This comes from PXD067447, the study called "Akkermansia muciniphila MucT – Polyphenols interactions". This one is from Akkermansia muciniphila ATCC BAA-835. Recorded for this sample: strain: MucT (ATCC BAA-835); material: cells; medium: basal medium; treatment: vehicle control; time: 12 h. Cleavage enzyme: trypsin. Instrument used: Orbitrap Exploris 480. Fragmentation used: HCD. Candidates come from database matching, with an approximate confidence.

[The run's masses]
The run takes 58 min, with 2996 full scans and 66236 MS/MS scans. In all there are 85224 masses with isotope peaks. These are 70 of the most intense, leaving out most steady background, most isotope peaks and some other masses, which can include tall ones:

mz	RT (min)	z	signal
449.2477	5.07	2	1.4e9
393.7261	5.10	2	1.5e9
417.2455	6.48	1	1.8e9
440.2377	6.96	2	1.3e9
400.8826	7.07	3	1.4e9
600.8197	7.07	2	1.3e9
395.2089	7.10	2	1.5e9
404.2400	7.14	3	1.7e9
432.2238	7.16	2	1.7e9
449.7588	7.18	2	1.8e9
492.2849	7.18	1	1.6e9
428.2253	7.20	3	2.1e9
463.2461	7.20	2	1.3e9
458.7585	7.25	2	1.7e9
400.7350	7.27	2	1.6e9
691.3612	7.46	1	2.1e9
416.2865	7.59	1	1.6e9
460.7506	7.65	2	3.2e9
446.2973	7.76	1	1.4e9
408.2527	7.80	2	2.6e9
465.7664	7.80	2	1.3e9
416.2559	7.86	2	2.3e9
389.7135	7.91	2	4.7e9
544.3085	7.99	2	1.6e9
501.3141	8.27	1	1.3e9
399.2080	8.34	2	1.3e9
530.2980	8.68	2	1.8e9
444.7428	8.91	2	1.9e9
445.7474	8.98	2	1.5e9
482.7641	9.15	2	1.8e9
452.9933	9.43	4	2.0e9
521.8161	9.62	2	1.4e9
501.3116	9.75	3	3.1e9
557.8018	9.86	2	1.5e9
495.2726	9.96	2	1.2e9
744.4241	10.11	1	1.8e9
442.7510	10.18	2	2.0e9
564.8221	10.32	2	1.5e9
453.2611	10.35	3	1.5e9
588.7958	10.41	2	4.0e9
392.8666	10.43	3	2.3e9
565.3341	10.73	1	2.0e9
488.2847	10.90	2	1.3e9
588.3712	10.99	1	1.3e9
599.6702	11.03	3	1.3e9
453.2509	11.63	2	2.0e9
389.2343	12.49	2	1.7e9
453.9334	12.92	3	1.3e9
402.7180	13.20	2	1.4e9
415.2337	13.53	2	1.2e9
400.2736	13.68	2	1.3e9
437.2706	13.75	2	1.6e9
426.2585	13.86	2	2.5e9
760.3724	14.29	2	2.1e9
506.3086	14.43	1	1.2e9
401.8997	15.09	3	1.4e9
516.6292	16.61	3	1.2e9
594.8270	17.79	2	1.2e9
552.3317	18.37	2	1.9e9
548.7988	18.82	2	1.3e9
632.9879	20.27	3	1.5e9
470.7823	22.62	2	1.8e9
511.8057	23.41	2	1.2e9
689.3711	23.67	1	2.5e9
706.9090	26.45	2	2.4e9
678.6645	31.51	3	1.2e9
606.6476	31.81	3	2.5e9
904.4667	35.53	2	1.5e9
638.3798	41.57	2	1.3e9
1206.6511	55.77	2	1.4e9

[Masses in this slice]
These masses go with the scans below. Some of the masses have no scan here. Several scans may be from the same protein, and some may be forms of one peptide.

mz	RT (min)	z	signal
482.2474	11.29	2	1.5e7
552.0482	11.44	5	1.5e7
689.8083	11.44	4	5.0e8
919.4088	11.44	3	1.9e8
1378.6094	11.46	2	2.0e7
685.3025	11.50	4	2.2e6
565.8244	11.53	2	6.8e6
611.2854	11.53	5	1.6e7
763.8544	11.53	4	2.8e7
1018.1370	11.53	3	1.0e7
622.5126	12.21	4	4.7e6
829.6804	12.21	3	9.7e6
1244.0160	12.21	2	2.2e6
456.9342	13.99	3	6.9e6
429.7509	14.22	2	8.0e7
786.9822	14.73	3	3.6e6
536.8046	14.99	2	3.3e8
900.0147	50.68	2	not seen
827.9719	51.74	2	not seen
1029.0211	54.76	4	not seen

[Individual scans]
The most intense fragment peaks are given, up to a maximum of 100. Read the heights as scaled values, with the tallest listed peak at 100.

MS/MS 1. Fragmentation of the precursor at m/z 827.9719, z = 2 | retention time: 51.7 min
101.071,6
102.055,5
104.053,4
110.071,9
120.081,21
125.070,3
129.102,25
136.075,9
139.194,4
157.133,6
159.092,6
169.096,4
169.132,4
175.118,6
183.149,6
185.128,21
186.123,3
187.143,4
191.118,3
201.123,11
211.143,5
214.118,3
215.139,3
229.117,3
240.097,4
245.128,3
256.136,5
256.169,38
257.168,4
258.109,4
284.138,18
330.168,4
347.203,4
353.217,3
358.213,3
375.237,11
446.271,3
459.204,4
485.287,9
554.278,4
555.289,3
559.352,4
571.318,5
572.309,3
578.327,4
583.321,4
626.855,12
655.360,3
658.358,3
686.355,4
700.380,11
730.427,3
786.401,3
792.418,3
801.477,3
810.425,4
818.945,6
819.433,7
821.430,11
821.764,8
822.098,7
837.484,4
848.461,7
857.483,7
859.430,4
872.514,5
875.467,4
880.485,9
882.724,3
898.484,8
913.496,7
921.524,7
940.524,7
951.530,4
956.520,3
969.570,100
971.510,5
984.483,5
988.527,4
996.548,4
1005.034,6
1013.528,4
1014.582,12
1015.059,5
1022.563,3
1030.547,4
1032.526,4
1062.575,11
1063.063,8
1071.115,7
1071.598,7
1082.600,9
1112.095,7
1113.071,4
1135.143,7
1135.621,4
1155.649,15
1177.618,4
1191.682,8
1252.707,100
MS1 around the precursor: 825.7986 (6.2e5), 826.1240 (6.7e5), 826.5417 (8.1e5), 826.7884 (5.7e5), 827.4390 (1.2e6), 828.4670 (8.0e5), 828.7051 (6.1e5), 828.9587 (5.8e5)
Proposed sequence: LAAFPWPAELIVTAR
Confidence: 0.99
From: Glutamine amidotransferase class-I (Amuc_1950, B2UNP7)
Labelled peaks: 102.055 (E immonium) | 120.081 (F immonium) | 157.133 (a2+) | 159.092 (W immonium) | 169.096 (int. PA) | 175.118 (y1+) | 185.128 (b2+) | 201.123 (int. VT) | 245.128 (int. FP) | 256.169 (b3+) | 284.138 (int. PW) | 347.203 (y3+) | 446.271 (y4+) | 485.287 (y9++) | 559.352 (y5+) | 578.327 (y10++) | 626.855 (y11++) | 686.355 (b6+) | 700.380 (y12++) | 801.477 (y7+) | 872.514 (y8+) | 969.570 (y9+) | 1155.649 (y10+) | 1252.707 (y11+)

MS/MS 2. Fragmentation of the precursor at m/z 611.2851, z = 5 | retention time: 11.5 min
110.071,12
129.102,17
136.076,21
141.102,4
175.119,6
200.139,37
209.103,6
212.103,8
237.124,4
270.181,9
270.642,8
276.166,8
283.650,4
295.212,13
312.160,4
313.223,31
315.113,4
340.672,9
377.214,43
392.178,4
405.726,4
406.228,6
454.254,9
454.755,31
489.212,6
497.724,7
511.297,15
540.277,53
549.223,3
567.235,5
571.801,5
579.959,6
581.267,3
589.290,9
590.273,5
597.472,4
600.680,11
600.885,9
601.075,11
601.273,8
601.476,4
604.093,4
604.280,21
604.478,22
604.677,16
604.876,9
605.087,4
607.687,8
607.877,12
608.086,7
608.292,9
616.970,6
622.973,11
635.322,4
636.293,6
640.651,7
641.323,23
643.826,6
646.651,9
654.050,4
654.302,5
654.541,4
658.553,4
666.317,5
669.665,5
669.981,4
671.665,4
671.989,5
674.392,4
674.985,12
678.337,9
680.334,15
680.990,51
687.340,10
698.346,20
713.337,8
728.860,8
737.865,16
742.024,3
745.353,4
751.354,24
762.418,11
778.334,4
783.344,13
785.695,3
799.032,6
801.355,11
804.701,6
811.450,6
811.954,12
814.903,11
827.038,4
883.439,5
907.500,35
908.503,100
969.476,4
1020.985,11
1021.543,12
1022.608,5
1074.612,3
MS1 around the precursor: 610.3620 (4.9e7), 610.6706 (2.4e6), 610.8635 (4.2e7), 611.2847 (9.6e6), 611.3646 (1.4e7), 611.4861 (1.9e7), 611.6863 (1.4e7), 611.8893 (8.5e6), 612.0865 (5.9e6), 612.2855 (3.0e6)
Proposed sequence: APKLRKCQNCGSSTPGHTACPNCGTYTTR
Confidence: 0.98
From: Large ribosomal subunit protein bL32 (rpmF, B2UMG0)
Labelled peaks: 110.071 (H immonium) | 136.076 (Y immonium) | 141.102 (a2+) | 175.119 (y1+) | 212.103 (int. PN) | 270.642 (y4++) | 276.166 (y2+) | 312.160 (y5-H2O++) | 315.113 (int. CPN) | 340.672 (y6-H2O++) | 377.214 (y3+) | 392.178 (y7-H2O++) | 454.755 (b8-NH3++) | 497.724 (y9-H2O++) | 540.277 (y4+) | 549.223 (y10-H2O++) | 567.235 (int. PGHTAC) | 571.801 (b10++) | 589.290 (b17+++) | 607.687 (precursor-H2O^5) | 607.877 (precursor-NH3^5) | 622.973 (b18+++) | 641.323 (y5+) | 643.826 (b12++) | 646.651 (b19+++) | 678.337 (b13-H2O++) | 680.334 (y6-H2O+) | 680.990 (b20+++) | 687.340 (b13++) | 698.346 (y6+) | 713.337 (b21+++) | 728.860 (b14-H2O++) | 737.865 (b14++) | 751.354 (b22+++) | 783.344 (y7-H2O+) | 785.695 (b23+++) | 801.355 (y7+) | 804.701 (b24+++) | 814.903 (b16++) | 883.439 (b17++) | 969.476 (b19++) | 1020.985 (b20++)

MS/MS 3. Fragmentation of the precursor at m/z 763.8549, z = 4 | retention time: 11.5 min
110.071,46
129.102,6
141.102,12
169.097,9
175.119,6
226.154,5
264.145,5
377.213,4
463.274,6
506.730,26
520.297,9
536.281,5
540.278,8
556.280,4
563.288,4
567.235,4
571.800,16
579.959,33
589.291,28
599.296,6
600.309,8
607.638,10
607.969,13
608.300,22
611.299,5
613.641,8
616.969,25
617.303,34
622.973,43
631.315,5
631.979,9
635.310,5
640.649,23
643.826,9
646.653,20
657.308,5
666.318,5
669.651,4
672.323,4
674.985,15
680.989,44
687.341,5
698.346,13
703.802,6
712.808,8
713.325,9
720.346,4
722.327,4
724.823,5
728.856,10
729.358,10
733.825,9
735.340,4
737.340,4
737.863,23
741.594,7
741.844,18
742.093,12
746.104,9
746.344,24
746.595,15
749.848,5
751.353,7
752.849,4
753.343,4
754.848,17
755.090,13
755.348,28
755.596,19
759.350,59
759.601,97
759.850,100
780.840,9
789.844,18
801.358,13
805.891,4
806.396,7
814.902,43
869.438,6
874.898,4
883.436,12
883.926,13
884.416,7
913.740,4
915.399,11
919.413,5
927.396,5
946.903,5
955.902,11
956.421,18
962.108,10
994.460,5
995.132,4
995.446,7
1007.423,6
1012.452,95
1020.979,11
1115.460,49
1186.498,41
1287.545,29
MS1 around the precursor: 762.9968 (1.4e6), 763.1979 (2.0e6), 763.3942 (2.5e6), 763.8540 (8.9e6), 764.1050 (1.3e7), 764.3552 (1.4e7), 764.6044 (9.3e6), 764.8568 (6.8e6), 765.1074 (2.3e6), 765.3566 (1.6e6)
The same neutral mass as scan 2, in a different charge state and at about the same time. The peaks in common include scan 2's b20++, b20+++, b22+++, y1+, y3+, y4+, y6+ and y7+.
Proposed sequence: APKLRKCQNCGSSTPGHTACPNCGTYTTR
Confidence: 0.99
From: Large ribosomal subunit protein bL32 (rpmF, B2UMG0)
Labelled peaks: 110.071 (H immonium) | 141.102 (a2+) | 169.097 (b2+) | 175.119 (y1+) | 226.154 (int. PK) | 377.213 (y3+) | 463.274 (b8++) | 506.730 (y9++) | 520.297 (b9++) | 540.278 (y4+) | 563.288 (b10-NH3++) | 567.235 (int. PGHTAC) | 571.800 (b10++) | 589.291 (b17+++) | 600.309 (b11++) | 622.973 (b18+++) | 635.310 (b12-NH3++) | 643.826 (b12++) | 646.653 (b19+++) | 680.989 (b20+++) | 687.341 (b13++) | 698.346 (y6+) | 703.802 (y13-H2O++) | 712.808 (y13++) | 728.856 (b14-H2O++) | 729.358 (b14-NH3++) | 737.863 (b14++) | 751.353 (b22+++) | 759.350 (precursor-H2O++++) | 759.601 (precursor-NH3++++) | 759.850 (precursor-NH3++++ isotope) | 780.840 (y15-H2O++) | 789.844 (y15++) | 801.358 (y7+) | 805.891 (b16-H2O++) | 806.396 (b16-NH3++) | 814.902 (b16++) | 883.436 (b17++) | 915.399 (y8+) | 919.413 (y26+++) | 927.396 (y18++) | 946.903 (y19-H2O++) | 955.902 (y19++) | 962.108 (y27+++) | 994.460 (y28+++) | 1007.423 (y20++) | 1012.452 (y9+) | 1020.979 (b20++) | 1115.460 (y10+) | 1186.498 (y11+) | 1287.545 (y12+)

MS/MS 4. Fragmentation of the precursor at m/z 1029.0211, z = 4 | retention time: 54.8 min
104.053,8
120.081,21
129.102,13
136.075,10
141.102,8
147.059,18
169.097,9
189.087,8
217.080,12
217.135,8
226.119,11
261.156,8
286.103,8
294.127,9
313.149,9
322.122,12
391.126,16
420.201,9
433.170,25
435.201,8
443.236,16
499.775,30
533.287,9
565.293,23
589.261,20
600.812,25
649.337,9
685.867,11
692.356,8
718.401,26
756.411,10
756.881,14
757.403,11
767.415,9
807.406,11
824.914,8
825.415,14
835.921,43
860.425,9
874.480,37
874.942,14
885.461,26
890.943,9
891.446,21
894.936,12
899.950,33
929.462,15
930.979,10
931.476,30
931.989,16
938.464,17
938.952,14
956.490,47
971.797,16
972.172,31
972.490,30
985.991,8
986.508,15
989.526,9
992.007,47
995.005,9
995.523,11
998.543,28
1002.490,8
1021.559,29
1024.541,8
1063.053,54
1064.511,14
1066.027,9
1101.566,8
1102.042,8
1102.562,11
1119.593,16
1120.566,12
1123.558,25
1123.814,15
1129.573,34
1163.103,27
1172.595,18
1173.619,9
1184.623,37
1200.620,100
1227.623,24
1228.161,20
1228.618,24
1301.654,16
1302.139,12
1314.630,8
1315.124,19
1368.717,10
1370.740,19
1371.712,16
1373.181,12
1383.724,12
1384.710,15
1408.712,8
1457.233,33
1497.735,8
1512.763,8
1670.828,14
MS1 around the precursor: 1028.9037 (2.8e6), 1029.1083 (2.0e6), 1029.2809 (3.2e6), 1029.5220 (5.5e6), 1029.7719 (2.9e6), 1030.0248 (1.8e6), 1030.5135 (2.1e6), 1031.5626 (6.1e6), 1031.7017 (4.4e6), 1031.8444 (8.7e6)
Proposed sequence: PFQNRIEIMAPAGSFESLAAALQGGADSVYFGVGKLNMR
Confidence: 0.99
From: Peptidase U32 (Amuc_1288, B2URM8)
Labelled peaks: 104.053 (M immonium) | 120.081 (F immonium) | 136.075 (Y immonium) | 141.102 (int. AP-CO) | 169.097 (int. AP) | 189.087 (int. ES-CO) | 217.080 (int. ES) | 217.135 (a2+) | 226.119 (int. PAG) | 313.149 (int. PAGS) | 420.201 (y3+) | 443.236 (b7++) | 499.775 (b8++) | 533.287 (y4+) | 565.293 (b9++) | 589.261 (int. PAGSFE) | 600.812 (b10++) | 649.337 (b11++) | 685.867 (y12++) | 718.401 (y6+) | 756.411 (b6+) | 756.881 (b14++) | 807.406 (y15++) | 835.921 (y16++) | 874.480 (y8+) | 885.461 (b7+) | 890.943 (y17-H2O++) | 891.446 (y17-NH3++) | 894.936 (b16++) | 899.950 (y17++) | 929.462 (b17-H2O++) | 938.464 (b17++) | 956.490 (y18++) | 985.991 (b18-H2O++) | 992.007 (y19++) | 995.005 (b18++) | 998.543 (b8+) | 1021.559 (y9+) | 1063.053 (y21++) | 1066.027 (b20++) | 1101.566 (b21++) | 1119.593 (y22++) | 1129.573 (b9+) | 1163.103 (y23++) | 1184.623 (y10+) | 1200.620 (b10+) | 1227.623 (y24++) | 1368.717 (b12+) | 1370.740 (y12+) | 1373.181 (y27++) | 1408.712 (y28++) | 1457.233 (y29++) | 1512.763 (b14+) | 1670.828 (y16+)

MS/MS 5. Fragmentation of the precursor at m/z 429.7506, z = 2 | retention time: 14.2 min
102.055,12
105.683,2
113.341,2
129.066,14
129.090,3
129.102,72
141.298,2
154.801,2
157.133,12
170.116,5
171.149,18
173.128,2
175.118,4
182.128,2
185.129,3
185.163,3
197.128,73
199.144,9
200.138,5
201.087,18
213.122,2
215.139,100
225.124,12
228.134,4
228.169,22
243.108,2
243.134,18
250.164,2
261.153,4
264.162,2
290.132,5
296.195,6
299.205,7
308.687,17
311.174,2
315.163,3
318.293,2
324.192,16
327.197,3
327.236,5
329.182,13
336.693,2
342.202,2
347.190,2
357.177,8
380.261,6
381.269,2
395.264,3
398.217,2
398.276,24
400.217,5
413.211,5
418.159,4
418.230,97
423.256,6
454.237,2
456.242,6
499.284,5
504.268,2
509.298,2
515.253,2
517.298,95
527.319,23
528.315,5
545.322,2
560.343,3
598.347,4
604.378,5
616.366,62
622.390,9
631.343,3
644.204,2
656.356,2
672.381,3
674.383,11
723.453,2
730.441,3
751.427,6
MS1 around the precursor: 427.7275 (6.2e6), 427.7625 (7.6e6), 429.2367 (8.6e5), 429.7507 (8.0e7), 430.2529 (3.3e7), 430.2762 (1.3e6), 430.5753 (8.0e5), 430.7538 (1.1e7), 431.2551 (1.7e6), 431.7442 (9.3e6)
Proposed sequence: EIVVKAEA
Confidence: 0.90
From: Large ribosomal subunit protein bL32 (rpmF, B2UMG0)
Labelled peaks: 102.055 (a1+) | 171.149 (int. VV-CO) | 199.144 (int. VV) | 200.138 (int. KA) | 201.087 (y2-H2O+) | 215.139 (a2+) | 225.124 (b2-H2O+) | 228.169 (int. VK) | 243.134 (b2+) | 290.132 (y3+) | 299.205 (int. VKA) | 308.687 (y6++) | 311.174 (int. KAE-H2O) | 324.192 (b3-H2O+) | 327.236 (int. VVK) | 329.182 (int. KAE) | 342.202 (b3+) | 398.276 (int. VVKA) | 400.217 (y4-H2O+) | 418.230 (y4+) | 423.256 (b4-H2O+) | 499.284 (y5-H2O+) | 517.298 (y5+) | 616.366 (y6+) | 622.390 (b6-H2O+)

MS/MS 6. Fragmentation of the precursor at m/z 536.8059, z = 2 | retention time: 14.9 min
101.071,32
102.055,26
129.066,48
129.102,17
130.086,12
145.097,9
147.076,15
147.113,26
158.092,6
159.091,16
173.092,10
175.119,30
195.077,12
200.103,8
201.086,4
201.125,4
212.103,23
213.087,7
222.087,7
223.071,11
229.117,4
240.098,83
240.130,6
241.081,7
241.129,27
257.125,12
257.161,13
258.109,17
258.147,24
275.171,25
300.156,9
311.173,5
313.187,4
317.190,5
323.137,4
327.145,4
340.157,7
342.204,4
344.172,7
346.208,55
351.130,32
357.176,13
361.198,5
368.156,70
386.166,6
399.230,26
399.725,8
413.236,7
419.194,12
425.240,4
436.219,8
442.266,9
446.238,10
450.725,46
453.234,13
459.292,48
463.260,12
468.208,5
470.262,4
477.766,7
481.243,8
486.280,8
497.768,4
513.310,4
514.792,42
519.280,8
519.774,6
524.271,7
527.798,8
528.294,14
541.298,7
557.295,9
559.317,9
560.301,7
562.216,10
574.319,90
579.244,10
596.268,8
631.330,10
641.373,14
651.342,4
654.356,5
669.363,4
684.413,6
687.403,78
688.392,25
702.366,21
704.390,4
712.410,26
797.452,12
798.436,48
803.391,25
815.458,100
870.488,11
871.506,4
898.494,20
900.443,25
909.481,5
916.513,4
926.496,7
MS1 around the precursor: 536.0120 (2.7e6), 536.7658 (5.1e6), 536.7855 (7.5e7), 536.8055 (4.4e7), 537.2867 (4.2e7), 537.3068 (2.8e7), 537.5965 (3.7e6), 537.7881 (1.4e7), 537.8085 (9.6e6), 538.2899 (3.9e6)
Proposed sequence: TRLAAQAWR
Confidence: 0.99
From: Large ribosomal subunit protein bL32 (rpmF, B2UMG0)
Labelled peaks: 101.071 (Q immonium) | 158.092 (y1-NH3+) | 159.091 (W immonium) | 175.119 (y1+) | 241.129 (b2-NH3+) | 257.161 (b5++) | 344.172 (y2-NH3+) | 361.198 (y2+) | 477.766 (y8-NH3++) | 486.280 (y8++) | 513.310 (b5+) | 527.798 (precursor-H2O++) | 528.294 (precursor-NH3++) | 631.330 (y5+) | 641.373 (b6+) | 684.413 (a7+) | 702.366 (y6+) | 712.410 (b7+) | 815.458 (y7+) | 870.488 (a8+) | 898.494 (b8+)
Probably mixed in: EQQLDLAQK (2+, m/z 536.79): 147.113 (y1+) | 258.109 (b2+) | 275.171 (y2+) | 346.208 (y3+) | 386.166 (b3+) | 459.292 (y4+) | 574.319 (y5+) | 687.403 (y6+)

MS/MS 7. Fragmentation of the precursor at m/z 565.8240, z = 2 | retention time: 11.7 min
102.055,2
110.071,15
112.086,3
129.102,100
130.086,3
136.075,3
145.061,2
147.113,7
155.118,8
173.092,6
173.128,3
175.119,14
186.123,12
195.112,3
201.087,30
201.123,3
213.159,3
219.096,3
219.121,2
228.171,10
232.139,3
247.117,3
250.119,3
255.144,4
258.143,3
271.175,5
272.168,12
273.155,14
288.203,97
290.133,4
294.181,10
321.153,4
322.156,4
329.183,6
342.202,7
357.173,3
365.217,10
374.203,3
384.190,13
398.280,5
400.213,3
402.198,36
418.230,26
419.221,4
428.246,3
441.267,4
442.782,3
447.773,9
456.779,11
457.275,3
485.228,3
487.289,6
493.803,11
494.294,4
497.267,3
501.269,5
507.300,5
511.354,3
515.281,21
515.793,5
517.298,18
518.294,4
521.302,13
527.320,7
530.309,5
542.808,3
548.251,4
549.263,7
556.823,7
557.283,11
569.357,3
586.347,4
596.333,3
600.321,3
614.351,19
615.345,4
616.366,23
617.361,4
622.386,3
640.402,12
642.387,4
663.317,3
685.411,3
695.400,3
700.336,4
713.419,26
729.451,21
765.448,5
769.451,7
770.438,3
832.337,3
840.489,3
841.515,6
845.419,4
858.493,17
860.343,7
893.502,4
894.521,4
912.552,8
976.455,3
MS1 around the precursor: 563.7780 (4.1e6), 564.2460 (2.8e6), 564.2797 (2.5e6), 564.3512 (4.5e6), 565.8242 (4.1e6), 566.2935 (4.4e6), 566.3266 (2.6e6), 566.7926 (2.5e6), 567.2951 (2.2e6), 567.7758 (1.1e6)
Compared with scan 5, this peptide measures about 272.15 Da heavier. Shared peaks include scan 5's y3+, y4+, y5+ and y6+. Moved by the same mass: scan 5's b2+ to 515.281 (b5+ here), b3+ to 614.351 (b6+ here).
Proposed sequence: SGKEIVVKAEA
Confidence: 0.99
From: Large ribosomal subunit protein bL32 (rpmF, B2UMG0)
Labelled peaks: 102.055 (E immonium) | 145.061 (b2+) | 201.087 (y2-H2O+) | 219.096 (y2+) | 255.144 (b3-H2O+) | 258.143 (b5++) | 273.155 (b3+) | 290.133 (y3+) | 329.183 (int. KAE) | 342.202 (int. EIV) | 374.203 (a4+) | 384.190 (b4-H2O+) | 402.198 (b4+) | 418.230 (y4+) | 441.267 (int. EIVV) | 447.773 (b9-H2O++) | 456.779 (b9++) | 487.289 (a5+) | 493.803 (y9++) | 497.267 (b5-H2O+) | 515.281 (b5+) | 517.298 (y5+) | 521.302 (b10++) | 556.823 (precursor-H2O++) | 614.351 (b6+) | 616.366 (y6+) | 713.419 (b7+) | 729.451 (y7+) | 840.489 (y8-H2O+) | 841.515 (b8+) | 858.493 (y8+) | 912.552 (b9+)

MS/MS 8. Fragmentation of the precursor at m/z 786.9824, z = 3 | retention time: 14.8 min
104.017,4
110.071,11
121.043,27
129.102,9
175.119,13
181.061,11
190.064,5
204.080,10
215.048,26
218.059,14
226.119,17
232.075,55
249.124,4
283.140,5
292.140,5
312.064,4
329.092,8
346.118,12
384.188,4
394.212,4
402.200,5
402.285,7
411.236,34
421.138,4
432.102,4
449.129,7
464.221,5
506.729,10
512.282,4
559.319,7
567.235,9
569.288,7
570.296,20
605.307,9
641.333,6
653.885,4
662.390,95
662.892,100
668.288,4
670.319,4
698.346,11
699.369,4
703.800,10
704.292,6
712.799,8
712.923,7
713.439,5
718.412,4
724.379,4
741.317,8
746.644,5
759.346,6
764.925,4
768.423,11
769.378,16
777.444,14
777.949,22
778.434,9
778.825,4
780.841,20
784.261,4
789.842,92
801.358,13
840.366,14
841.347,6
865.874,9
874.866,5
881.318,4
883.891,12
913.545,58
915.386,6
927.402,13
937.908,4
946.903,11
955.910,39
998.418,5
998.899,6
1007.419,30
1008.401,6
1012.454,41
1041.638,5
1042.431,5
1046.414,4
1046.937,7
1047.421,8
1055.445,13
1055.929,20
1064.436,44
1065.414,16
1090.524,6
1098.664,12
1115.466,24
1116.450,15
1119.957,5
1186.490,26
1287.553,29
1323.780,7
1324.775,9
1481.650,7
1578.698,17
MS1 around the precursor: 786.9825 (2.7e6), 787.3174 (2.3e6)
Compared with scan 2, the neutral mass is about 693.46 Da lighter. Shared peaks include that scan's y1+, y5+, y6+ and y7+.
Proposed sequence: CQNCGSSTPGHTACPNCGTYTTR
Confidence: 0.99
From: Large ribosomal subunit protein bL32 (rpmF, B2UMG0)
Labelled peaks: 110.071 (H immonium) | 175.119 (y1+) | 190.064 (int. NC-CO) | 204.080 (a2+) | 215.048 (b2-NH3+) | 218.059 (int. NC) | 232.075 (b2+) | 292.140 (int. PGH) | 329.092 (b3-NH3+) | 346.118 (b3+) | 432.102 (b4-NH3+) | 449.129 (b4+) | 506.729 (y9++) | 567.235 (int. PGHTAC) | 641.333 (y5+) | 698.346 (y6+) | 703.800 (y13-H2O++) | 704.292 (y13-NH3++) | 712.799 (y13++) | 741.317 (y14++) | 780.841 (y15-H2O++) | 789.842 (y15++) | 801.358 (y7+) | 840.366 (y16++) | 874.866 (y17-H2O++) | 883.891 (y17++) | 915.386 (y8+) | 927.402 (y18++) | 946.903 (y19-H2O++) | 955.910 (y19++) | 998.418 (y20-H2O++) | 998.899 (y20-NH3++) | 1007.419 (y20++) | 1012.454 (y9+) | 1055.445 (y21-H2O++) | 1055.929 (y21-NH3++) | 1064.436 (y21++) | 1115.466 (y10+) | 1119.957 (y22-NH3++) | 1186.490 (y11+) | 1287.553 (y12+) | 1481.650 (y14+) | 1578.698 (y15+)

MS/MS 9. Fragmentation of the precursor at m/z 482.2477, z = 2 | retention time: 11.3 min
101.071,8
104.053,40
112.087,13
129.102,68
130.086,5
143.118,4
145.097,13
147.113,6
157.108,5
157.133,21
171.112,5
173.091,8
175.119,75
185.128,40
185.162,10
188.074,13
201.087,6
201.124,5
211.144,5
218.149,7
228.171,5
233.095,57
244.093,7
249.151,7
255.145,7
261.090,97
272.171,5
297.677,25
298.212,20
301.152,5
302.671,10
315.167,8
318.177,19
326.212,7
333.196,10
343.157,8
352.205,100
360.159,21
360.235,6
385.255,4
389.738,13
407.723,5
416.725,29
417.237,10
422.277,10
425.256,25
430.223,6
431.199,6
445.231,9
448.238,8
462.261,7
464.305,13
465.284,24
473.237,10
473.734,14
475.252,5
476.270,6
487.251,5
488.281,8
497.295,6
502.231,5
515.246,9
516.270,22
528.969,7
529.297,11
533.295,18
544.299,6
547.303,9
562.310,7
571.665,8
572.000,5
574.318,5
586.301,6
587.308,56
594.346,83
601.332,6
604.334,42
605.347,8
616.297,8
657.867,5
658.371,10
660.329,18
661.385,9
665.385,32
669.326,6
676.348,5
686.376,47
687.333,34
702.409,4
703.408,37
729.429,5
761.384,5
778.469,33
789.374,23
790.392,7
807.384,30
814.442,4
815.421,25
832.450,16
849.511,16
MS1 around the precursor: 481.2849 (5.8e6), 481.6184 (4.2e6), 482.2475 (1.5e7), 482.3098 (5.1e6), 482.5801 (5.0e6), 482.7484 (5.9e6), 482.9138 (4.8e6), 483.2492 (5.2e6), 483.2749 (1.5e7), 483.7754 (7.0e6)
Proposed sequence: MEVAAMRR
Confidence: 0.99
From: Peptidase U32 (Amuc_1288, B2URM8)
Labelled peaks: 104.053 (M immonium) | 112.087 (R-NH3 immonium) | 143.118 (int. VA-CO) | 157.108 (y1-H2O+) | 171.112 (int. VA) | 175.119 (y1+) | 233.095 (a2+) | 261.090 (b2+) | 302.671 (y5++) | 352.205 (y6++) | 360.159 (b3+) | 407.723 (y7-H2O++) | 416.725 (y7++) | 430.223 (int. AAMR) | 431.199 (b4+) | 445.231 (y3-NH3+) | 462.261 (y3+) | 473.237 (precursor-H2O++) | 473.734 (precursor-NH3++) | 502.231 (b5+) | 516.270 (y4-NH3+) | 533.295 (y4+) | 587.308 (y5-NH3+) | 604.334 (y5+) | 686.376 (y6-NH3+) | 703.408 (y6+) | 761.384 (a7+) | 789.374 (b7+) | 814.442 (y7-H2O+) | 815.421 (y7-NH3+) | 832.450 (y7+)
Probably mixed in: TADKAEAVGDAVKNG (3+, m/z 482.58): 173.091 (b2+) | 318.177 (y3+) | 487.251 (b5+) | 488.281 (y5+) | 616.297 (b6+) | 660.329 (y7+) | 687.333 (b7+)

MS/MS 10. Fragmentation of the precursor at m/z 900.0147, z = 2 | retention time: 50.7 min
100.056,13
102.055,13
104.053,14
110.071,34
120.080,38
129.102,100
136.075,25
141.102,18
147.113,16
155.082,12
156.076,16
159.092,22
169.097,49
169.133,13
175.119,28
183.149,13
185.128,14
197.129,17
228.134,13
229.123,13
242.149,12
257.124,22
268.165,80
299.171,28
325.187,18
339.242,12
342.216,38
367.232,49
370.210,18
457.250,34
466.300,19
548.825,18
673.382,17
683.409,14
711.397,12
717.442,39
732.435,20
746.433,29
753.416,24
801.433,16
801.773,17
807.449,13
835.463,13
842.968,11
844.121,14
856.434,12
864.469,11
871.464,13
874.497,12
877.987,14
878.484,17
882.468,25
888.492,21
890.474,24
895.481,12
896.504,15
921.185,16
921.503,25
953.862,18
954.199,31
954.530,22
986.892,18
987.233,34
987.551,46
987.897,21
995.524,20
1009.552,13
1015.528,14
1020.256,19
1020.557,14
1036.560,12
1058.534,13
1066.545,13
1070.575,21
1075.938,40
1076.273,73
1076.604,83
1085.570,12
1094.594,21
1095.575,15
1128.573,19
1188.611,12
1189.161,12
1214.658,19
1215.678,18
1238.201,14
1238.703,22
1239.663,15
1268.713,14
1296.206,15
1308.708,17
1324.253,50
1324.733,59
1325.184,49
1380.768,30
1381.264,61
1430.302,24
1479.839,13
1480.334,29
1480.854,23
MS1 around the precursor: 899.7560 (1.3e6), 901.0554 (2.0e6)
Proposed sequence: no confident match

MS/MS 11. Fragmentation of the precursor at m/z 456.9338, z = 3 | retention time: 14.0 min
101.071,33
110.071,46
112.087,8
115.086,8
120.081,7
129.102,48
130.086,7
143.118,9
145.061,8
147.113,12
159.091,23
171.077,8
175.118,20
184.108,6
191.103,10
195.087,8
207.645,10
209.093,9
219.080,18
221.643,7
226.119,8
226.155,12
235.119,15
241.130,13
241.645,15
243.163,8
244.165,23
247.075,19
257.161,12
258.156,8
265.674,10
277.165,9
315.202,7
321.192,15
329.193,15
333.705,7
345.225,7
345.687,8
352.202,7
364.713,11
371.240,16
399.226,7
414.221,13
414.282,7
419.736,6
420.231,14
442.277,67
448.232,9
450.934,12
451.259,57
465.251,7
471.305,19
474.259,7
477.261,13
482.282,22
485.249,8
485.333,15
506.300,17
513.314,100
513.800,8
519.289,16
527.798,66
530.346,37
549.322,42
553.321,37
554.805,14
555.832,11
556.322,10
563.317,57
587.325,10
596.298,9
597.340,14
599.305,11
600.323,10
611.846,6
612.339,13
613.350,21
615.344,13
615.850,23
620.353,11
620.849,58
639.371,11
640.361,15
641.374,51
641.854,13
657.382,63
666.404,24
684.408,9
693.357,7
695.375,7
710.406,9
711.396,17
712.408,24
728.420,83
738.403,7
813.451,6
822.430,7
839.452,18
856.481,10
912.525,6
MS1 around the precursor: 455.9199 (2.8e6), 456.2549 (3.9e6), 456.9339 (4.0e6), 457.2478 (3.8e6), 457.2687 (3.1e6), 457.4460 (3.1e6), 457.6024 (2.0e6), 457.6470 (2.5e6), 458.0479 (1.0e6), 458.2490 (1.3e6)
Against scan 6, the neutral mass is about 296.18 Da heavier. The peaks in common include that scan's b5+, b5++, b6+ and b7+. Moved by the same mass: that scan's y1+ to 471.305 (y4+ here), y2+ to 657.382 (y5+ here).
Proposed sequence: TRLAAQAWRAPK
Confidence: 0.99
From: Large ribosomal subunit protein bL32 (rpmF, B2UMG0)
Labelled peaks: 101.071 (Q immonium) | 112.087 (R-NH3 immonium) | 129.102 (y1-H2O+) | 130.086 (y1-NH3+) | 147.113 (y1+) | 159.091 (W immonium) | 221.643 (b4++) | 226.155 (y2-H2O+) | 241.130 (b2-NH3+) | 244.165 (y2+) | 257.161 (b5++) | 258.156 (b2+) | 315.202 (y3+) | 321.192 (b6++) | 329.193 (y5++) | 364.713 (y6++) | 371.240 (b3+) | 414.282 (a4+) | 420.231 (y7-NH3++) | 442.277 (b4+) | 450.934 (precursor-H2O+++) | 451.259 (precursor-NH3+++) | 471.305 (y4+) | 513.314 (b5+) | 519.289 (b9-NH3++) | 527.798 (b9++) | 554.805 (b10-NH3++) | 556.322 (y10++) | 563.317 (b10++) | 611.846 (b11++) | 640.361 (y5-NH3+) | 641.374 (b6+) | 657.382 (y5+) | 711.396 (y6-NH3+) | 712.408 (b7+) | 728.420 (y6+) | 839.452 (y7-NH3+) | 856.481 (y7+)
Probably mixed in: DMLAHAVR (2+, m/z 456.74): 175.118 (y1+) | 247.075 (b2+) | 345.225 (y3+) | 482.282 (y4+) | 553.321 (y5+) | 666.404 (y6+)

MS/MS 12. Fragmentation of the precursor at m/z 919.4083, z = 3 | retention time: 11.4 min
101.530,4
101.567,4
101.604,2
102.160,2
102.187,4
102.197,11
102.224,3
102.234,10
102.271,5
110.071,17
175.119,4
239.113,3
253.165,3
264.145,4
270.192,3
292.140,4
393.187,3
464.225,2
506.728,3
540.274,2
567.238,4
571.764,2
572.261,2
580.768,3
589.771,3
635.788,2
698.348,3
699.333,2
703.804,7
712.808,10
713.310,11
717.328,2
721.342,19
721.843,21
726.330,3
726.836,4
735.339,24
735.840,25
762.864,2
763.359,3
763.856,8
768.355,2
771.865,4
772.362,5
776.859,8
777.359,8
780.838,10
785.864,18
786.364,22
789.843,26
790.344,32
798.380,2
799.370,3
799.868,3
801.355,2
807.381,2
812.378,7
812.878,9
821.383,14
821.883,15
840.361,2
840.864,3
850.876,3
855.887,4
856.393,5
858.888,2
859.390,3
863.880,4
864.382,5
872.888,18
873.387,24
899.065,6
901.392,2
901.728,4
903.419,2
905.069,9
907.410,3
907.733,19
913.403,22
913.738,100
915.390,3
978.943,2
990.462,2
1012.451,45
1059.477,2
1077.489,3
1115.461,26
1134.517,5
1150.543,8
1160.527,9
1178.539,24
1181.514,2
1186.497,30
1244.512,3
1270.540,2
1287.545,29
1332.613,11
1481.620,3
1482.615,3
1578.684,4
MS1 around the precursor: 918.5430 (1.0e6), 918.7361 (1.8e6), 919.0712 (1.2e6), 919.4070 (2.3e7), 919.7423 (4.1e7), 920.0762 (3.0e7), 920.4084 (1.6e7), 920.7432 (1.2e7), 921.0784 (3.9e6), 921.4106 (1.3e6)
Against scan 2, the neutral mass is about 296.19 Da lighter. Shared peaks include scan 2's y1+, y4+, y6+ and y7+. Moved by the same mass, divided by the ion's charge: scan 2's b14++ to 589.771 (b11++ here), b17++ to 735.339 (b14++ here), b19++ to 821.383 (b16++ here), b20++ to 872.888 (b17++ here).
Proposed sequence: LRKCQNCGSSTPGHTACPNCGTYTTR
Confidence: 0.99
From: Large ribosomal subunit protein bL32 (rpmF, B2UMG0)
Labelled peaks: 110.071 (H immonium) | 175.119 (y1+) | 239.113 (int. HT) | 253.165 (b2-NH3+) | 270.192 (b2+) | 292.140 (int. PGH) | 393.187 (int. TPGH) | 464.225 (int. PGHTA) | 506.728 (y9++) | 540.274 (y4+) | 567.238 (int. PGHTAC) | 580.768 (b11-H2O++) | 589.771 (b11++) | 698.348 (y6+) | 703.804 (y13-H2O++) | 712.808 (y13++) | 713.310 (y13++ isotope) | 726.330 (b14-H2O++) | 726.836 (b14-H2O++ isotope) | 735.339 (b14++) | 735.840 (b14++ isotope) | 776.859 (b15-H2O++) | 777.359 (b15-H2O++ isotope) | 780.838 (y15-H2O++) | 785.864 (b15++) | 786.364 (b15++ isotope) | 789.843 (y15++) | 790.344 (y15++ isotope) | 801.355 (y7+) | 812.378 (b16-H2O++) | 812.878 (b16-H2O++ isotope) | 821.383 (b16++) | 821.883 (b16++ isotope) | 840.361 (y16++) | 840.864 (y16++ isotope) | 863.880 (b17-H2O++) | 864.382 (b17-H2O++ isotope) | 872.888 (b17++) | 873.387 (b17++ isotope) | 913.403 (precursor-H2O+++) | 913.738 (precursor-NH3+++) | 915.390 (y8+) | 990.462 (b9+) | 1012.451 (y9+) | 1059.477 (b10-H2O+) | 1077.489 (b10+) | 1115.461 (y10+) | 1150.543 (a11+) | 1160.527 (b11-H2O+) | 1178.539 (b11+) | 1186.497 (y11+) | 1287.545 (y12+) | 1332.613 (b13+) | 1481.620 (y14+) | 1482.615 (y14+ isotope) | 1578.684 (y15+)

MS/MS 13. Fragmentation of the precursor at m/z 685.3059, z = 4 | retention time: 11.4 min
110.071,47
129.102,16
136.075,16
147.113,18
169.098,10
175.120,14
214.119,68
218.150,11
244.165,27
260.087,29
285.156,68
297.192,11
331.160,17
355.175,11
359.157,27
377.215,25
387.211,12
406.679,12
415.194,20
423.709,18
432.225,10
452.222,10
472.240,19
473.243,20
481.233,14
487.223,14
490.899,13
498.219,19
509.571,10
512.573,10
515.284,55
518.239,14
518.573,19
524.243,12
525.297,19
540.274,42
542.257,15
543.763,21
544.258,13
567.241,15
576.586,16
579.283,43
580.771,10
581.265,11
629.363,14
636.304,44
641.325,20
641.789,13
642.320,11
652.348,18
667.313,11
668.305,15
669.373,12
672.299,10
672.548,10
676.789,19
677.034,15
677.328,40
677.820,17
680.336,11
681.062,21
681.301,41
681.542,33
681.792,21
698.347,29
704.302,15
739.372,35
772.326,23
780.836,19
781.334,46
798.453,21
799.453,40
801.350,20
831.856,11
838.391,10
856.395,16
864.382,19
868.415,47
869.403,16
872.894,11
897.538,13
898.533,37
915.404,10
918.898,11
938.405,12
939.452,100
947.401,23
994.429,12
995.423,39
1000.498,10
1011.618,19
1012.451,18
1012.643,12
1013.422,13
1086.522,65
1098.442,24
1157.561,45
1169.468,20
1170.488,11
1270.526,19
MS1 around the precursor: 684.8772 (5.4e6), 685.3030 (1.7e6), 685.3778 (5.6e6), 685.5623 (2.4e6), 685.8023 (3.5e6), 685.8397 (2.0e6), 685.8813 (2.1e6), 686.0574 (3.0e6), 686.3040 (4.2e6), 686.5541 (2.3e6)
Proposed sequence: LRKCQNCGSSTPGHT[Dehydrated]ACPNCGTYTTR
Confidence: 0.40
Next best: LRKCQNCGSST[Dehydrated]PGHTACPNCGTYTTR [0.20]; LRKCQNCGS[Dehydrated]STPGHTACPNCGTYTTR [0.15]; LRKCQNCGSS[Dehydrated]TPGHTACPNCGTYTTR [0.15]
From: Large ribosomal subunit protein bL32 (rpmF, B2UMG0)
Labelled peaks for the first candidate: 110.071 (H immonium) | 136.075 (Y immonium) | 175.120 (y1+) | 377.215 (y3+) | 415.194 (b7-NH3++) | 423.709 (b7++) | 452.222 (b8++) | 487.223 (b9-NH3++) | 498.219 (y9-NH3++) | 518.239 (b15+++) | 518.573 (b15+++ isotope) | 540.274 (y4+) | 580.771 (b11-H2O++) | 581.265 (b11-NH3++) | 629.363 (b5+) | 641.325 (y5+) | 680.336 (y6-H2O+) | 681.062 (precursor-NH3++++) | 698.347 (y6+) | 772.326 (y15-NH3++) | 780.836 (y15++) | 801.350 (y7+) | 915.404 (y8+) | 938.405 (y19-NH3++) | 994.429 (y9-H2O+) | 995.423 (y9-NH3+) | 1012.451 (y9+) | 1098.442 (y10-NH3+) | 1169.468 (y11-NH3+)

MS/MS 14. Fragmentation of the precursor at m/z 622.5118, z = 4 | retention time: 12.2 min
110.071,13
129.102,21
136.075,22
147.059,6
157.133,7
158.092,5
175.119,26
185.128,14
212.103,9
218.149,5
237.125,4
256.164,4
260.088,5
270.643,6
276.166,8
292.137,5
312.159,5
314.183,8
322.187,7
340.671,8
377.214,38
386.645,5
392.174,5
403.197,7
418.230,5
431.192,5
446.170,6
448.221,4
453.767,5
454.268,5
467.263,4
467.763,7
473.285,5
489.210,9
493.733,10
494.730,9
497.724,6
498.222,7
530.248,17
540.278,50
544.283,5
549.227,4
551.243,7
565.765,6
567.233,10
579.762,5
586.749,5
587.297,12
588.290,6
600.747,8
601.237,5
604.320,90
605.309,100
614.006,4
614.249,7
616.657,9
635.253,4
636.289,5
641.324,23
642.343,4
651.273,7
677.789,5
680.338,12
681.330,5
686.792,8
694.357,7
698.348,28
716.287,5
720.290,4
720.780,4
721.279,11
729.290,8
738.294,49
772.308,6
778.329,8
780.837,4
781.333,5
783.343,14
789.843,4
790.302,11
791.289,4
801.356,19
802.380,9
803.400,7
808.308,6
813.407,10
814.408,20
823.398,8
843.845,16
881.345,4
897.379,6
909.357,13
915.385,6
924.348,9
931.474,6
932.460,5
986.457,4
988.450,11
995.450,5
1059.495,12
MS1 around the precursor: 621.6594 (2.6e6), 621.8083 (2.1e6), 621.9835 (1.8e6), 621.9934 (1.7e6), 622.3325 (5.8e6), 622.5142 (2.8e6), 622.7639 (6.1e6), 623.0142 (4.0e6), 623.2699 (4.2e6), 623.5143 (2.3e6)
Relative to scan 8, the neutral mass is about 128.09 Da heavier. Recurring here: that scan's y1+, y5+, y6+, y7+ and y15++.
Proposed sequence: KCQNCGSSTPGHTACPNCGTYTTR
Confidence: 0.99
From: Large ribosomal subunit protein bL32 (rpmF, B2UMG0)
Labelled peaks: 110.071 (H immonium) | 136.075 (Y immonium) | 158.092 (y1-NH3+) | 175.119 (y1+) | 212.103 (int. PN) | 270.643 (y4++) | 276.166 (y2+) | 312.159 (y5-H2O++) | 340.671 (y6-H2O++) | 377.214 (y3+) | 392.174 (y7-H2O++) | 497.724 (y9-H2O++) | 498.222 (y9-NH3++) | 540.278 (y4+) | 549.227 (y10-H2O++) | 567.233 (int. PGHTAC) | 600.747 (b12++) | 641.324 (y5+) | 651.273 (b13++) | 677.789 (b14-H2O++) | 680.338 (y6-H2O+) | 686.792 (b14++) | 698.348 (y6+) | 721.279 (b7+) | 729.290 (b15-H2O++) | 738.294 (b15++) | 780.837 (y15-H2O++) | 781.333 (y15-NH3++) | 783.343 (y7-H2O+) | 789.843 (y15++) | 790.302 (b8-H2O+) | 791.289 (b8-NH3+) | 801.356 (y7+) | 808.308 (b8+) | 843.845 (b17++) | 897.379 (y8-H2O+) | 909.357 (b9+)

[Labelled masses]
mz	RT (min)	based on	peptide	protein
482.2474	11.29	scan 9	MEVAAMRR	Peptidase U32 (B2URM8)
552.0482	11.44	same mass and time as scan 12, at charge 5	LRKCQNCGSSTPGHTACPNCGTYTTR	rpmF
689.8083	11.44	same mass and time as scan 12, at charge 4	LRKCQNCGSSTPGHTACPNCGTYTTR	rpmF
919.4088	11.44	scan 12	LRKCQNCGSSTPGHTACPNCGTYTTR	rpmF
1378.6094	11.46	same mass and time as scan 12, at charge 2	LRKCQNCGSSTPGHTACPNCGTYTTR	rpmF
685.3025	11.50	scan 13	LRKCQNCGSSTPGHT[Dehydrated]ACPNCGTYTTR (site uncertain)	rpmF
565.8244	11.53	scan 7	SGKEIVVKAEA	rpmF
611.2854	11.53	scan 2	APKLRKCQNCGSSTPGHTACPNCGTYTTR	rpmF
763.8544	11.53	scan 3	APKLRKCQNCGSSTPGHTACPNCGTYTTR	rpmF
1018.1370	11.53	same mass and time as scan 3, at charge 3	APKLRKCQNCGSSTPGHTACPNCGTYTTR	rpmF
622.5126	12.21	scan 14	KCQNCGSSTPGHTACPNCGTYTTR	rpmF
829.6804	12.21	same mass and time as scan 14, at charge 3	KCQNCGSSTPGHTACPNCGTYTTR	rpmF
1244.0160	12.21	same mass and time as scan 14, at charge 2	KCQNCGSSTPGHTACPNCGTYTTR	rpmF
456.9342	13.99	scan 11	TRLAAQAWRAPK	rpmF
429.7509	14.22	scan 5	EIVVKAEA	rpmF
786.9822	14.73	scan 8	CQNCGSSTPGHTACPNCGTYTTR	rpmF
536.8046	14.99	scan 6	TRLAAQAWR	rpmF
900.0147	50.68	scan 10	unassigned	-
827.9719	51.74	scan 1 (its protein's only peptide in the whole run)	LAAFPWPAELIVTAR	Glutamine amidotransferase class-I (B2UNP7) (rests on one peptide)
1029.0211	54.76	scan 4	PFQNRIEIMAPAGSFESLAAALQGGADSVYFGVGKLNMR	Peptidase U32 (B2URM8)

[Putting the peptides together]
- Scans 2, 3, 5, 6, 7, 8, 11, 12, 13 and 14: 8 peptides of Large ribosomal subunit protein bL32 (rpmF, B2UMG0). These scans cover residues 15-63 of its 63 residues.
- Scans 4 and 9: 2 peptides of Peptidase U32 (Amuc_1288, B2URM8). These scans cover residues 2-40 and 373-380 of its 423 residues.